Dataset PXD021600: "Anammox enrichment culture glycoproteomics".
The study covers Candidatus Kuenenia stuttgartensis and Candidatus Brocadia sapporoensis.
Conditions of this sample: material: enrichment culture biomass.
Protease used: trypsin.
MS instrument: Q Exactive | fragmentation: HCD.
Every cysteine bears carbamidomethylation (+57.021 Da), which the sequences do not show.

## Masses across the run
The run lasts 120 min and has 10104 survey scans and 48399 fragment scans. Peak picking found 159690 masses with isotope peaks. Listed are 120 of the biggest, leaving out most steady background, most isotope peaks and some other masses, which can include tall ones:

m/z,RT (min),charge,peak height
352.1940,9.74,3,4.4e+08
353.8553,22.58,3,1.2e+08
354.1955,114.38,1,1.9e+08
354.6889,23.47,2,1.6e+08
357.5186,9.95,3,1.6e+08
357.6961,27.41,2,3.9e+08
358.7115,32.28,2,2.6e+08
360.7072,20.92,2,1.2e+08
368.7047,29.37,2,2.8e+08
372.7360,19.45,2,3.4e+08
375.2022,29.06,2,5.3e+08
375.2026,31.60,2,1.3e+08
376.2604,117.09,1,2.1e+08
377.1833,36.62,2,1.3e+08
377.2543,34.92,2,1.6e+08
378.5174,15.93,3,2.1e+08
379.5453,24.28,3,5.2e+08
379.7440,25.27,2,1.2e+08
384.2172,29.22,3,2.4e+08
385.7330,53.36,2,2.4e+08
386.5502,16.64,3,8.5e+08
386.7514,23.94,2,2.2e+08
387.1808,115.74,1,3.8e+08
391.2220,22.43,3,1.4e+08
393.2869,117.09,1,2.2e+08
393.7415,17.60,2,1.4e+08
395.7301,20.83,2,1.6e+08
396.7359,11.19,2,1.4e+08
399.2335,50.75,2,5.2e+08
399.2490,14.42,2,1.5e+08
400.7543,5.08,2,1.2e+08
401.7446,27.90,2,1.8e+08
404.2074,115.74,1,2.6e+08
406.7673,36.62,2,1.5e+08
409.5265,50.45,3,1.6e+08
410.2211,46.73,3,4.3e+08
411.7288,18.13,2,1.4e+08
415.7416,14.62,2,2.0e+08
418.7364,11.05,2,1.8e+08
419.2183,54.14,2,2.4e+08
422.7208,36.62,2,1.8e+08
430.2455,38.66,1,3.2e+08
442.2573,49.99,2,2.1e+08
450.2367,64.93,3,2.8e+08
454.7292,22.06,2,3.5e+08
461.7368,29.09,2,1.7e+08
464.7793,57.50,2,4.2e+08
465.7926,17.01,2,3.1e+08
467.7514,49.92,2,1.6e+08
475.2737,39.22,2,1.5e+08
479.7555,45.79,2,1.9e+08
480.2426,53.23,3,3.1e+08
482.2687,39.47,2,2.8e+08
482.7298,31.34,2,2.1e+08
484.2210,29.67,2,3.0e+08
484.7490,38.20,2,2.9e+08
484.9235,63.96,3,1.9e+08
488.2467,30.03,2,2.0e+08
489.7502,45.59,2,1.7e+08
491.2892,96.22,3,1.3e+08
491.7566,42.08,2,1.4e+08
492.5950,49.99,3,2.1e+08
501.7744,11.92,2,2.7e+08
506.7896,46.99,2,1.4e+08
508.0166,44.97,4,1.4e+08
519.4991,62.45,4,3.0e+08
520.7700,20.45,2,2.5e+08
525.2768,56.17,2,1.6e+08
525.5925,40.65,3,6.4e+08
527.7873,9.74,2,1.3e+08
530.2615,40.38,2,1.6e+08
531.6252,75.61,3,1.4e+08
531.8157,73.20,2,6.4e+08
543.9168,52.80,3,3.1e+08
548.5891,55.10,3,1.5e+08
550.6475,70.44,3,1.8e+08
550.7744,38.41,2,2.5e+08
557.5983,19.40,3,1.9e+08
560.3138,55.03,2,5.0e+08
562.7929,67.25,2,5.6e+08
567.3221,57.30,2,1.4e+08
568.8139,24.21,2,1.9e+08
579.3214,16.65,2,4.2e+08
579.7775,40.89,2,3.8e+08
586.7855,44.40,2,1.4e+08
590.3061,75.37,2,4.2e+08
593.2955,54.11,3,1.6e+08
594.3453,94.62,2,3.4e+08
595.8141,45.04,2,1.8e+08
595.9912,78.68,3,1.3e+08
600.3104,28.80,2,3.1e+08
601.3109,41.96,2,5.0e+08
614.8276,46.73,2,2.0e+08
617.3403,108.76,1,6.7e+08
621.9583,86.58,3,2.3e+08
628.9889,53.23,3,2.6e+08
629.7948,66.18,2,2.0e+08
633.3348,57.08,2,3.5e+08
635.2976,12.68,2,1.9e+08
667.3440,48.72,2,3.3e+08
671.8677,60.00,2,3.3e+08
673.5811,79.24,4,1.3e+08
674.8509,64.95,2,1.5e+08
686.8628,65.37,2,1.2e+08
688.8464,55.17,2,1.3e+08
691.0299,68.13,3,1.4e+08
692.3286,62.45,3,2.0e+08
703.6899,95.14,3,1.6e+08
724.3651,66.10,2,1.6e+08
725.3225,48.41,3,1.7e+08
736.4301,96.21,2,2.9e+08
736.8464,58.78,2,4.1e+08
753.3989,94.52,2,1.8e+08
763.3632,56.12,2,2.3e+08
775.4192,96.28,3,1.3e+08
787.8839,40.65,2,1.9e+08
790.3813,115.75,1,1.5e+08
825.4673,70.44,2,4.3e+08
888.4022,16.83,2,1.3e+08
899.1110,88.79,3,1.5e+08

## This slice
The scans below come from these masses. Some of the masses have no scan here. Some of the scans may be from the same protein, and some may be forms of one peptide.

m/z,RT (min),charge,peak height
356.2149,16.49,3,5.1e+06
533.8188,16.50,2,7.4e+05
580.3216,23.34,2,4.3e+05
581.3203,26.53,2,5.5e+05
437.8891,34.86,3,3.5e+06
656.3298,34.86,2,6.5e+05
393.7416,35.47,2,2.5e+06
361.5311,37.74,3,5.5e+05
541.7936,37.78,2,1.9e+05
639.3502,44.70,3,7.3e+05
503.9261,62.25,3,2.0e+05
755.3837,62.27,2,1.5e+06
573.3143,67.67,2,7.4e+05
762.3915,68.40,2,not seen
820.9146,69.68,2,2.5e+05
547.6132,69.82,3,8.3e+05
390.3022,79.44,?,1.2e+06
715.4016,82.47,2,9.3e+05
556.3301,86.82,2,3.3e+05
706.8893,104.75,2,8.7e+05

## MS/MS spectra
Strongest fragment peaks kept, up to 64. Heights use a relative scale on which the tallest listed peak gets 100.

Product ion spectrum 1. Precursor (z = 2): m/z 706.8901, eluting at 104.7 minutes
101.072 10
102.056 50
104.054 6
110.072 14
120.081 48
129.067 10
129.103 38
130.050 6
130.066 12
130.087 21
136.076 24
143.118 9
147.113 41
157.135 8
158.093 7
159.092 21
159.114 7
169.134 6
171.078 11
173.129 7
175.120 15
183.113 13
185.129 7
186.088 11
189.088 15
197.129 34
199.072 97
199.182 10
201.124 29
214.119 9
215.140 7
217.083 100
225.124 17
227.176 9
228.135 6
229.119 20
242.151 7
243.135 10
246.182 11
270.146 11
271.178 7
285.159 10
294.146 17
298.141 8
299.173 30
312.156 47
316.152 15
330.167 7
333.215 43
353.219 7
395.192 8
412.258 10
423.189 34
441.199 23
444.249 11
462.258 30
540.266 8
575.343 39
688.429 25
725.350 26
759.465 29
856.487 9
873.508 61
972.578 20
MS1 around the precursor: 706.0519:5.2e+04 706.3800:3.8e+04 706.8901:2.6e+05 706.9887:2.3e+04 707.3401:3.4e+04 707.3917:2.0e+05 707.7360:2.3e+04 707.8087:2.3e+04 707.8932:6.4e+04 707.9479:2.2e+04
First choice: [Gln->pyro-Glu]-QISEVNALLESVK
Estimated confidence: 99%
Ion assignments: y1 at 147.113, y2 at 246.182, y3 at 333.215, y4 at 462.258, y5 at 575.343, y6 at 688.429, y7 at 759.465, y8 at 873.508, y9 at 972.578, b2 at 225.124, b3 at 312.156, b4 at 441.199, b5 at 540.266, b7 at 725.350, y1-H2O at 129.103, y1-NH3 at 130.087, y4-H2O at 444.249, y8-NH3 at 856.487, b3-H2O at 294.146, b4-H2O at 423.189, a2 at 197.129, int(AL-CO) at 157.135, int(NA-CO) at 158.093, int(IS-CO) at 173.129, int(IS-H2O) at 183.113, int(AL) at 185.129, int(NA) at 186.088, int(SE-CO) at 189.088, int(SE-H2O) at 199.072, int(LL-CO) at 199.182, int(IS) at 201.124, int(VN) at 214.119, int(LE-CO) at 215.140, int(SE) at 217.083, int(LL) at 227.176, int(EV) at 229.119, int(LE) at 243.135, int(VNA) at 285.159, int(SEV-H2O) at 298.141, int(NAL) at 299.173, int(SEV) at 316.152, int(ISE) at 330.167, int(NALL) at 412.258, Q immonium at 101.072, E immonium at 102.056

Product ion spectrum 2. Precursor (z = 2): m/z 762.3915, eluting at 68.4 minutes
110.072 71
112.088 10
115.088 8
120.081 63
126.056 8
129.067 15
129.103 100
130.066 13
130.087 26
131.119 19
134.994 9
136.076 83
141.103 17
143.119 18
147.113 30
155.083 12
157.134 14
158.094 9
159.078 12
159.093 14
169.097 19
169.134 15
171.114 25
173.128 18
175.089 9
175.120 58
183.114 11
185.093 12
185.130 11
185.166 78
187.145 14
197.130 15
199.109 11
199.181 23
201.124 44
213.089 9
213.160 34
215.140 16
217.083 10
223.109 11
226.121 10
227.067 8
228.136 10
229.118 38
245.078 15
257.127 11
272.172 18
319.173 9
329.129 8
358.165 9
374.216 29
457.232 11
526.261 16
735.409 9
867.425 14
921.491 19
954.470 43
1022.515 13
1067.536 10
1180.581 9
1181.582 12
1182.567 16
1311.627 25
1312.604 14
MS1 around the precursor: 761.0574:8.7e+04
First choice: no reliable match

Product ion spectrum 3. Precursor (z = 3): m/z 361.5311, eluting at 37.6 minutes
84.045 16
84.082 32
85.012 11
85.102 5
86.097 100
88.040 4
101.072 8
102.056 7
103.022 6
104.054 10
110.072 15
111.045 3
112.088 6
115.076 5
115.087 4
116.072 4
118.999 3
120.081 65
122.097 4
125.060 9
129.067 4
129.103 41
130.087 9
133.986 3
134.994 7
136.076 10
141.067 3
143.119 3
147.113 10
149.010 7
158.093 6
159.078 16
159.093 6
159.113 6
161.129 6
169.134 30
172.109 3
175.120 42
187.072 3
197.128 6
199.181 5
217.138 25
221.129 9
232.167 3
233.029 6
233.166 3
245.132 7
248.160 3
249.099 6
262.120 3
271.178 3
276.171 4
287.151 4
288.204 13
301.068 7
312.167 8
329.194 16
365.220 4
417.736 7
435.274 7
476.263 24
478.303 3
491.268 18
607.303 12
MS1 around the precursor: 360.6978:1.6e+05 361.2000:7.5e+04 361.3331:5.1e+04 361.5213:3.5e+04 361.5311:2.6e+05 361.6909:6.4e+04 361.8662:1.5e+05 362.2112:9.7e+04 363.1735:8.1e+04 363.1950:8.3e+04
First choice: TFRNEFLR
Estimated confidence: 99%
Ion assignments: y1 at 175.120, y2 at 288.204, y3 at 435.274, y6 2+ at 417.736, y7 2+ at 491.268, y1-NH3 at 158.093, y2-NH3 at 271.178, a2 at 221.129, E-H2O immonium at 84.045, L/I immonium at 86.097, E immonium at 102.056, R-NH3 immonium at 112.088, F immonium at 120.081

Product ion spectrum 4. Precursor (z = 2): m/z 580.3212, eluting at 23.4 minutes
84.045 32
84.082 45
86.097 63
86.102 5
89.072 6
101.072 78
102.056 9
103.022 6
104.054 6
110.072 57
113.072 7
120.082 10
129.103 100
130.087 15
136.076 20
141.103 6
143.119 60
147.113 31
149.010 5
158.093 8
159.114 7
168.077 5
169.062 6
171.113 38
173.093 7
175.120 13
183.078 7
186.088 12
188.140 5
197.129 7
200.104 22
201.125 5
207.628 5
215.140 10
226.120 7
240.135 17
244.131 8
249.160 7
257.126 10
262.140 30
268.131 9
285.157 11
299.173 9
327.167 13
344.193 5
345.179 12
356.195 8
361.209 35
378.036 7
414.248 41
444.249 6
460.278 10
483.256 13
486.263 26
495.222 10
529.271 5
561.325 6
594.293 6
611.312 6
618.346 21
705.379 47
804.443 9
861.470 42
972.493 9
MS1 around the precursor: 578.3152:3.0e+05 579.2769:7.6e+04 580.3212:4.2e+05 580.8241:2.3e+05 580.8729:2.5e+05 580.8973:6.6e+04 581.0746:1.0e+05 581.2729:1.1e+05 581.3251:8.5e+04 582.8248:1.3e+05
First choice: VAQGVSGTVVDK
Estimated confidence: 99%
Ion assignments: y1 at 147.113, y2 at 262.140, y3 at 361.209, y4 at 460.278, y5 at 561.325, y6 at 618.346, y7 at 705.379, y8 at 804.443, y9 at 861.470, b2 at 171.113, b3 at 299.173, b4 at 356.195, y1-H2O at 129.103, y1-NH3 at 130.087, y2-H2O at 244.131, y10-H2O 2+ at 486.263, a2 at 143.119, int(AQG) at 257.126, int(QGV) at 285.157, int(VSGT) at 345.179, Q-NH3 immonium at 84.045, K-NH3 immonium at 84.082, Q immonium at 101.072

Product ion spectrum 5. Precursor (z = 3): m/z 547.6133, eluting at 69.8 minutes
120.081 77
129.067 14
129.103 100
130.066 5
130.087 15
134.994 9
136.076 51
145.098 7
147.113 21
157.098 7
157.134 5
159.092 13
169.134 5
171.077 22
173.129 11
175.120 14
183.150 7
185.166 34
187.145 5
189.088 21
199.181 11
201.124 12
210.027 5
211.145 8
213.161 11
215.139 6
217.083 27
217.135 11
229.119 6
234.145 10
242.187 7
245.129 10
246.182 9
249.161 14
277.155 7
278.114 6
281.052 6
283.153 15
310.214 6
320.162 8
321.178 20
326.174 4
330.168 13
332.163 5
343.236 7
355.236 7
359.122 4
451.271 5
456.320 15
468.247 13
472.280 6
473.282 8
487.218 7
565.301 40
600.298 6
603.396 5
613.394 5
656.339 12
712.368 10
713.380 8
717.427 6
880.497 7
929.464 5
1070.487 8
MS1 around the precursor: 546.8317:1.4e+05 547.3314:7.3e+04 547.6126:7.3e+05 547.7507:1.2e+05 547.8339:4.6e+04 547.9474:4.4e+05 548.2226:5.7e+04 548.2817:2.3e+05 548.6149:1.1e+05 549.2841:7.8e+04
First choice: TDLLKNEDFPFSSK
Estimated confidence: 99%
Ion assignments: y1 at 147.113, y2 at 234.145, y3 at 321.178, y4 at 468.247, y5 at 565.301, y5 2+ at 283.153, y6 at 712.368, y9 at 1070.487, y11 2+ at 656.339, b2 at 217.083, b3 at 330.168, b8 at 929.464, y1-H2O at 129.103, y1-NH3 at 130.087, a2 at 189.088, int(PFS) at 332.163, int(NED) at 359.122, int(KNED) at 487.218, F immonium at 120.081

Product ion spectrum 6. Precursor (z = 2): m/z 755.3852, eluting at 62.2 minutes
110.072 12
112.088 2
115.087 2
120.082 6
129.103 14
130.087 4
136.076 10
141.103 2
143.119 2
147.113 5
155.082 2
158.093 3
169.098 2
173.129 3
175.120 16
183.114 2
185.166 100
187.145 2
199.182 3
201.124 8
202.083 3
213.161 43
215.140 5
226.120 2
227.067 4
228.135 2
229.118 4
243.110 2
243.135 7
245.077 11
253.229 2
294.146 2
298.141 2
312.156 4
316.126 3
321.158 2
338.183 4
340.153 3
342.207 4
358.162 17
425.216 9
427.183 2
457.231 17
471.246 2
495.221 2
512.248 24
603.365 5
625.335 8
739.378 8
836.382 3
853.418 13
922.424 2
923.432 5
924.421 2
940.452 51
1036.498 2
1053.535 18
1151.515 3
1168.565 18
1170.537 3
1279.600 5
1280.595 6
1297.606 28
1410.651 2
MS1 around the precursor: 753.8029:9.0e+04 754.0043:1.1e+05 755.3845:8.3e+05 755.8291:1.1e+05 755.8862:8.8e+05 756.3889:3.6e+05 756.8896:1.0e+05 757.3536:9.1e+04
First choice: VIEDISNNISSYR
Estimated confidence: 99%
Ion assignments: y1 at 175.120, y2 at 338.183, y3 at 425.216, y4 at 512.248, y5 at 625.335, y6 at 739.378, y7 at 853.418, y8 at 940.452, y9 at 1053.535, y10 at 1168.565, y11 at 1297.606, b2 at 213.161, b3 at 342.207, b4 at 457.231, y1-NH3 at 158.093, y2-NH3 at 321.158, y4-NH3 at 495.221, y8-NH3 at 923.432, y11-H2O at 1279.600, a2 at 185.166, int(IS-CO) at 173.129, int(IS-H2O) at 183.114, int(IS) at 201.124, int(SN) at 202.083, int(IE-CO) at 215.140, int(ED-H2O) at 227.067, int(NI) at 228.135, int(DI) at 229.118, int(IE) at 243.135, int(ED) at 245.077, int(SNN) at 316.126, int(IED-H2O) at 340.153, int(IED) at 358.162, int(IEDI) at 471.246, R-NH3 immonium at 112.088, Y immonium at 136.076, y11-H2O isotope at 1280.595

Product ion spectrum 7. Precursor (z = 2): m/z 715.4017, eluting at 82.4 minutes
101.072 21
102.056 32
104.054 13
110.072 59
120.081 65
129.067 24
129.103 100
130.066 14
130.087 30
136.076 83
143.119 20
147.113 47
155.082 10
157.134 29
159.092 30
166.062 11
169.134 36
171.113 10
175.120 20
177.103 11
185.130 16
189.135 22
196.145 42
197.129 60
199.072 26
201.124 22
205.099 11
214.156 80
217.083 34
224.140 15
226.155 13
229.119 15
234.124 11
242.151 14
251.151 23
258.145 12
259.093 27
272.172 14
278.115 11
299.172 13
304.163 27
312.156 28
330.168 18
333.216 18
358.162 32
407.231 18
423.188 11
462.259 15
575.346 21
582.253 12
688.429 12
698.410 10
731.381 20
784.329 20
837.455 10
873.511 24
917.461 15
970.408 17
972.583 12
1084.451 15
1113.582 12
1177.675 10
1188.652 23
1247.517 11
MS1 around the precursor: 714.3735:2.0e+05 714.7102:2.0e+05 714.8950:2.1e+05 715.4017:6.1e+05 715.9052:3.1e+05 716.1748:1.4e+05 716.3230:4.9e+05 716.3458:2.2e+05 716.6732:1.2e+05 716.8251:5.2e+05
Relative to scan 1, this peptide measures about 17.02 Da heavier. Recurring here: that scan's y1, y3, y4, y5, y6, y8 and y9. Shifted by that mass: that scan's b2 to 242.151.
First choice: QISEVNALLESVK
Estimated confidence: 99%
Ion assignments: y1 at 147.113, y3 at 333.216, y4 at 462.259, y5 at 575.346, y6 at 688.429, y8 at 873.511, y9 at 972.583, y11 at 1188.652, b2 at 242.151, y1-H2O at 129.103, y1-NH3 at 130.087, b2-H2O at 224.140, b3-NH3 at 312.156, b8-H2O at 837.455, a1 at 101.072, a2 at 214.156, int(NAL) at 299.172, int(ISE) at 330.168, E immonium at 102.056

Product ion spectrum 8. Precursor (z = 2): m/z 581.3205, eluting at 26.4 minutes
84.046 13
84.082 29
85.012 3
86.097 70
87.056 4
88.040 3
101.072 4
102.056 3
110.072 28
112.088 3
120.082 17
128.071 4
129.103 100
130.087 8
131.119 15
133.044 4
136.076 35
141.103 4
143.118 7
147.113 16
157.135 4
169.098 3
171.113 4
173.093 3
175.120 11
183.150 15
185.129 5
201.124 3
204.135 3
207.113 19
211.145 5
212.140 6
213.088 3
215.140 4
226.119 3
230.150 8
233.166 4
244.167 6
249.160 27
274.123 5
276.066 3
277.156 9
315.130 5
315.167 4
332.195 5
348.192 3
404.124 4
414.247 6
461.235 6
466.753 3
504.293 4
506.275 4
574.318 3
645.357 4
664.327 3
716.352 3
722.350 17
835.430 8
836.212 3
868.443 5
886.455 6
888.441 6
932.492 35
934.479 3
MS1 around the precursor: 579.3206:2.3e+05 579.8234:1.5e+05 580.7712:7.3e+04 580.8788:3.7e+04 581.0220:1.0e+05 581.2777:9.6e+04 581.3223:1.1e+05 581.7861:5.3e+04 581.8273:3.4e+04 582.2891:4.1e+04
First choice: TKPLSEVMTR
Estimated confidence: 99%
Ion assignments: y1 at 175.120, y4 at 506.275, y6 at 722.350, y7 at 835.430, y8 at 932.492, y8 2+ at 466.753, b2 at 230.150, b8 at 886.455, b2-H2O at 212.140, b8-H2O at 868.443, E-H2O immonium at 84.046, K-NH3 immonium at 84.082, L/I immonium at 86.097, E immonium at 102.056, R-NH3 immonium at 112.088

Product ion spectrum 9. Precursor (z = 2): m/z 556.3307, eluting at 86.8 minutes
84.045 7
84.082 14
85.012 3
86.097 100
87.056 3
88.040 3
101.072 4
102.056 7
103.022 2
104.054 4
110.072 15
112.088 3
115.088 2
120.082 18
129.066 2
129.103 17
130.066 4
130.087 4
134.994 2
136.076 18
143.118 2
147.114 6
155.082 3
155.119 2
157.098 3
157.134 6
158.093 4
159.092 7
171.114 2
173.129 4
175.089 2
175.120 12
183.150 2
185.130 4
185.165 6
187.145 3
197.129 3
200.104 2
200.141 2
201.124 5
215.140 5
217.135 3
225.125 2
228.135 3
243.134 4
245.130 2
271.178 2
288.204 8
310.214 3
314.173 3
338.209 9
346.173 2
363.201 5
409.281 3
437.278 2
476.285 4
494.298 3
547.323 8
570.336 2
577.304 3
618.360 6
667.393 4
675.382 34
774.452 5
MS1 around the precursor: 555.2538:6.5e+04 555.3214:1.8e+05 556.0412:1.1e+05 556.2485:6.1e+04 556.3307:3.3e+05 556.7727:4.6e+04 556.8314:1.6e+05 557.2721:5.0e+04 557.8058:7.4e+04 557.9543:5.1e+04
First choice: [Gln->pyro-Glu]-QLLVGAALSTR
Estimated confidence: 80%
Alternative assignments: [Gln->pyro-Glu]-QLIVGAALSTR, 15%
Ion assignments for the leading candidate: y1 at 175.120, y3 at 363.201, y4 at 476.285, y5 at 547.323, y6 at 618.360, y7 at 675.382, y8 at 774.452, b2 at 225.125, b3 at 338.209, b4 at 437.278, b5 at 494.298, y1-NH3 at 158.093, y3-NH3 at 346.173, a1 at 84.045, a2 at 197.129, a3 at 310.214, a4 at 409.281, int(GA) at 129.066, int(VG-CO) at 129.103, int(VG) at 157.098, int(AL-CO) at 157.134, int(LS-CO) at 173.129, int(AL) at 185.130, int(GAA) at 200.104, int(LS) at 201.124, int(VGA) at 228.135, L/I immonium at 86.097, Q immonium at 101.072, R-NH3 immonium at 112.088

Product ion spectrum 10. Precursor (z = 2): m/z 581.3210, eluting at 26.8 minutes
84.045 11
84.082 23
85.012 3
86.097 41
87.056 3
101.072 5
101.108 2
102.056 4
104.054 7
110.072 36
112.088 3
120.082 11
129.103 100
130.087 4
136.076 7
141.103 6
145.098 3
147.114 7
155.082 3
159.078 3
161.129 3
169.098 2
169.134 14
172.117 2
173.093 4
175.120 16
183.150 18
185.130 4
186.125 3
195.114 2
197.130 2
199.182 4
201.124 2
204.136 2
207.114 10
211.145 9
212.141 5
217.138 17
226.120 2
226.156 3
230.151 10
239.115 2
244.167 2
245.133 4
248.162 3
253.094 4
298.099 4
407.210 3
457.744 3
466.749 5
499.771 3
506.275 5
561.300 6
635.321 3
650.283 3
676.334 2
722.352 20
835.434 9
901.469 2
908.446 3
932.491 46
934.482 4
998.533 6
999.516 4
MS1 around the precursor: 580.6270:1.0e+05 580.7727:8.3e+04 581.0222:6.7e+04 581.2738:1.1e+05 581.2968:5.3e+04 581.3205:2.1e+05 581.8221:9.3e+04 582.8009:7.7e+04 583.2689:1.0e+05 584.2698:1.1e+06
The same precursor as scan 8 and at about the same time. Recurring here: that scan's b2, y1, y4, y6, y7, y8 and y8 2+.
First choice: TKPLSEVMTR
Estimated confidence: 99%
Ion assignments: y1 at 175.120, y3 at 407.210, y4 at 506.275, y5 at 635.321, y6 at 722.352, y7 at 835.434, y8 at 932.491, y8 2+ at 466.749, b2 at 230.151, y8-H2O 2+ at 457.744, b2-H2O at 212.141, E-H2O immonium at 84.045, K-NH3 immonium at 84.082, L/I immonium at 86.097, K immonium at 101.108, E immonium at 102.056, M immonium at 104.054, R-NH3 immonium at 112.088

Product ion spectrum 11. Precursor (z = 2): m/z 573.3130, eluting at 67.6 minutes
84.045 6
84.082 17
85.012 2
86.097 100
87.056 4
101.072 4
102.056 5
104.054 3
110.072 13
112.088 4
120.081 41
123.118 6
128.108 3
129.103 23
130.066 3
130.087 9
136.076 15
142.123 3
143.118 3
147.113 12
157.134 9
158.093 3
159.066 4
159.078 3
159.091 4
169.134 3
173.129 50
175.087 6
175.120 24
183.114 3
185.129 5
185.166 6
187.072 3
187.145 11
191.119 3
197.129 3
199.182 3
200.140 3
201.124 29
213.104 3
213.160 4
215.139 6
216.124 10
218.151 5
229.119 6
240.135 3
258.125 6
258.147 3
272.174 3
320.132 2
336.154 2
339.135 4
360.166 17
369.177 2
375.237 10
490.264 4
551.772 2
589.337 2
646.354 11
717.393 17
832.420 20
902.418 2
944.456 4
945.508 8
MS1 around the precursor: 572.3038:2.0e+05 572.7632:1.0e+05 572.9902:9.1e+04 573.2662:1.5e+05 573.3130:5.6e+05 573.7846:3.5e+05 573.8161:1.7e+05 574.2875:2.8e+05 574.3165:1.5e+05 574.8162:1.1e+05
First choice: SLIDAGVDSLR
Estimated confidence: 99%
Ion assignments: y1 at 175.120, y3 at 375.237, y4 at 490.264, y5 at 589.337, y6 at 646.354, y7 at 717.393, y8 at 832.420, y9 at 945.508, b2 at 201.124, y1-NH3 at 158.093, b2-H2O at 183.114, a2 at 173.129, int(DA-CO) at 159.078, int(DA) at 187.072, int(ID) at 229.119, L/I immonium at 86.097, R-NH3 immonium at 112.088

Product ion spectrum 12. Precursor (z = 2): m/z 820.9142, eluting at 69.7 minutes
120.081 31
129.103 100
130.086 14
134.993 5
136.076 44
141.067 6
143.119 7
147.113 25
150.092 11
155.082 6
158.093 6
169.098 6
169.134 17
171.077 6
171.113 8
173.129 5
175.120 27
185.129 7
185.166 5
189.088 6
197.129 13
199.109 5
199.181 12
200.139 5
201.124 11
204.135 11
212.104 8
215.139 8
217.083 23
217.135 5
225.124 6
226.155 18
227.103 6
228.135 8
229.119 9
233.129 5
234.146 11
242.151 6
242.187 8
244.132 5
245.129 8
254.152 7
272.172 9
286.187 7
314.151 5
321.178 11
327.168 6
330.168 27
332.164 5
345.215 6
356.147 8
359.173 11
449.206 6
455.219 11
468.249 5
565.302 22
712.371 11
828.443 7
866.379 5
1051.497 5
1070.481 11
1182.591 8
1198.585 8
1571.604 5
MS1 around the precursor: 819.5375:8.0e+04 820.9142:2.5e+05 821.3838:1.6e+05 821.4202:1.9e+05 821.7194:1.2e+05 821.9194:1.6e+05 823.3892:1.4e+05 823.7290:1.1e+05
The same neutral mass as scan 5, at another charge and at about the same time. Shared peaks include scan 5's b3, y1, y2, y3, y4, y5, y6 and y9.
First choice: TDLLKNEDFPFSSK
Estimated confidence: 99%
Ion assignments: y1 at 147.113, y2 at 234.146, y3 at 321.178, y4 at 468.249, y5 at 565.302, y6 at 712.371, y9 at 1070.481, y10 at 1198.585, b2 at 217.083, b3 at 330.168, y1-H2O at 129.103, y1-NH3 at 130.086, a2 at 189.088, int(PFS-H2O) at 314.151, int(PFS) at 332.164, F immonium at 120.081

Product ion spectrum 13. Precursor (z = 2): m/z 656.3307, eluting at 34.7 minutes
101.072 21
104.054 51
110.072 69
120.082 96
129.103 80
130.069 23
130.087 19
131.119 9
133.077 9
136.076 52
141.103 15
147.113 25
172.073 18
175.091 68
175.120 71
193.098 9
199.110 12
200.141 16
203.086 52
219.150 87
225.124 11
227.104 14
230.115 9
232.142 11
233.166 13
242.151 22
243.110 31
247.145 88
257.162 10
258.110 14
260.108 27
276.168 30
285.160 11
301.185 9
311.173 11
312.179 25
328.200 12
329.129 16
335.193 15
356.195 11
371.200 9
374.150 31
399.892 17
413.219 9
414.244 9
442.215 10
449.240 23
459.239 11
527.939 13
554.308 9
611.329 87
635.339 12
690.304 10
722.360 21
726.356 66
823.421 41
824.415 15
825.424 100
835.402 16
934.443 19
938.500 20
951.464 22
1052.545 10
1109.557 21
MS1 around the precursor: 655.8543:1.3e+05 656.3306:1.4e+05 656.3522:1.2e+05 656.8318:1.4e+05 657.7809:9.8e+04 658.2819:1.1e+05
First choice: MAGNIVN[Deamidated]GHIER
Estimated confidence: 99%
Ion assignments: y1 at 175.120, y4 at 554.308, y5 at 611.329, y6 at 726.356, y7 at 825.424, y7 2+ at 413.219, y9 at 1052.545, b2 at 203.086, b3 at 260.108, b4 at 374.150, a2 at 175.091, int(AGN) at 243.110, int(AGNI) at 356.195, M immonium at 104.054, H immonium at 110.072

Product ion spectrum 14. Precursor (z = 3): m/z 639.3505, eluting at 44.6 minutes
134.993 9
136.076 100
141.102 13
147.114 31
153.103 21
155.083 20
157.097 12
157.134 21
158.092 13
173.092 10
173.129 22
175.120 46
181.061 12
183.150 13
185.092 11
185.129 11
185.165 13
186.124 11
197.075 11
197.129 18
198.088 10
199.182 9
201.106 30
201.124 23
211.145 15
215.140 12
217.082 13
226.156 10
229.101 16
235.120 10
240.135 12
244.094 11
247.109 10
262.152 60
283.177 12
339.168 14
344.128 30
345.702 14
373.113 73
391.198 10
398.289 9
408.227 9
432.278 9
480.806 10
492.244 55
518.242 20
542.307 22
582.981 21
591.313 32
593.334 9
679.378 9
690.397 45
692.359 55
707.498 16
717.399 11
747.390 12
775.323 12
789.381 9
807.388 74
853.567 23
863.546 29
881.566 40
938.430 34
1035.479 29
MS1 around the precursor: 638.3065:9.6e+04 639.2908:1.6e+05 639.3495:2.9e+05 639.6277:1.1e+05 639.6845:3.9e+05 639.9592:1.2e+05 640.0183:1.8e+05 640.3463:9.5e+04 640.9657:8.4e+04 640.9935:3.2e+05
First choice: IKRPLVSSPMDTVTESR
Estimated confidence: 80%
Alternative assignments: IKRPIVSSPMDTVTESR, 15%
Ion assignments for the leading candidate: y1 at 175.120, y2 at 262.152, y3 at 391.198, y4 at 492.244, y5 at 591.313, y6 at 692.359, y7 at 807.388, y8 at 938.430, y9 at 1035.479, y9 2+ at 518.242, b3 at 398.289, b6 at 707.498, b8 at 881.566, y1-NH3 at 158.092, y7-H2O at 789.381, b8-H2O at 863.546, b8-H2O 2+ at 432.278, b9-H2O 2+ at 480.806, a8 at 853.567, int(PMD) at 344.128

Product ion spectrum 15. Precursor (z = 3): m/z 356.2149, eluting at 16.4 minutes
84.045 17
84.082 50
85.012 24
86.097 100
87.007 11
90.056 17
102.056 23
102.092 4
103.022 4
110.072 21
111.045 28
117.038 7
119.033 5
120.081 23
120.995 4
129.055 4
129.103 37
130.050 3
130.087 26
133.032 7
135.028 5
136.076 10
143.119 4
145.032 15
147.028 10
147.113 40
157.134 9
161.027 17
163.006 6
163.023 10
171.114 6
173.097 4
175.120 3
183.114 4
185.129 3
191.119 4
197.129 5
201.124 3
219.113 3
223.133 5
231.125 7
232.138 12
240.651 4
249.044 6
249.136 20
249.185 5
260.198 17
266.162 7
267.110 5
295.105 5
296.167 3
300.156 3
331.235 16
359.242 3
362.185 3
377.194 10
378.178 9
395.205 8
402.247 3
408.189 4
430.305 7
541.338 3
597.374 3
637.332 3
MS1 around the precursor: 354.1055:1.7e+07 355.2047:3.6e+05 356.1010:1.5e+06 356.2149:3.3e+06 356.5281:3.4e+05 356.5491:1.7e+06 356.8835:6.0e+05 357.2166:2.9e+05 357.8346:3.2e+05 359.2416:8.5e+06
First choice: KHEIEVALK
Estimated confidence: 99%
Ion assignments: y1 at 147.113, y2 at 260.198, y3 at 331.235, y4 at 430.305, b2 at 266.162, b3 at 395.205, b5 at 637.332, y1-H2O at 129.103, y1-NH3 at 130.087, y5-H2O at 541.338, b2-NH3 at 249.136, b3-H2O at 377.194, b3-NH3 at 378.178, int(EVA) at 300.156, E-H2O immonium at 84.045, K-NH3 immonium at 84.082, L/I immonium at 86.097, E immonium at 102.056, H immonium at 110.072

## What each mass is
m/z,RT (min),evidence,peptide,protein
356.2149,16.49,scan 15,KHEIEVALK,Conserved hypopethical protein (Q1Q1P4)
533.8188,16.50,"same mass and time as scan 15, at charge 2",KHEIEVALK,Conserved hypopethical protein (Q1Q1P4)
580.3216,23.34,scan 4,VAQGVSGTVVDK,guaB
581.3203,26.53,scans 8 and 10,TKPLSEVMTR,guaB
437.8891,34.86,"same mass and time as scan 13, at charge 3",MAGNIVN[Deamidated]GHIER,Conserved hypopethical protein (Q1Q1P4)
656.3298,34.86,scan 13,MAGNIVN[Deamidated]GHIER,Conserved hypopethical protein (Q1Q1P4)
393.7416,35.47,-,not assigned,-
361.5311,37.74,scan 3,TFRNEFLR,Conserved hypopethical protein (Q1Q1P4)
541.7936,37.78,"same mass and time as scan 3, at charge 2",TFRNEFLR,Conserved hypopethical protein (Q1Q1P4)
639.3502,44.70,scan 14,IKRPLVSSPMDTVTESR (I or L uncertain),guaB
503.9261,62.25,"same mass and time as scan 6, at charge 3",VIEDISNNISSYR,Conserved hypopethical protein (Q1Q1P4)
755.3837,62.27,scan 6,VIEDISNNISSYR,Conserved hypopethical protein (Q1Q1P4)
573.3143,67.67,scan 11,SLIDAGVDSLR,guaB
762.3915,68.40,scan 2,not assigned,-
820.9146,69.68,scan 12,TDLLKNEDFPFSSK,guaB
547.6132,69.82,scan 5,TDLLKNEDFPFSSK,guaB
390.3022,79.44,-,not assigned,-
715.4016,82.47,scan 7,QISEVNALLESVK,Conserved hypopethical protein (Q1Q1P4)
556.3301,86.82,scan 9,[Gln->pyro-Glu]-QLLVGAALSTR (I or L uncertain),guaB
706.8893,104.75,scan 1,[Gln->pyro-Glu]-QISEVNALLESVK,Conserved hypopethical protein (Q1Q1P4)

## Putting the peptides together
- Scans 1, 3, 6, 7, 13 and 15: 5 peptides of Conserved hypopethical protein (KsCSTR_15790, Q1Q1P4, Kuenenia stuttgartiensis). These scans cover residues 402-413, 419-427, 504-511, 535-547 and 560-572 of its 581 residues.
- Scans 4, 5, 8, 9, 10, 11, 12 and 14: 6 peptides of Inosine-5'-monophosphate dehydrogenase (guaB, Q1PUU5, Kuenenia stuttgartiensis). These scans cover residues 56-72, 165-174, 216-229, 234-244, 303-313 and 429-440 of its 511 residues.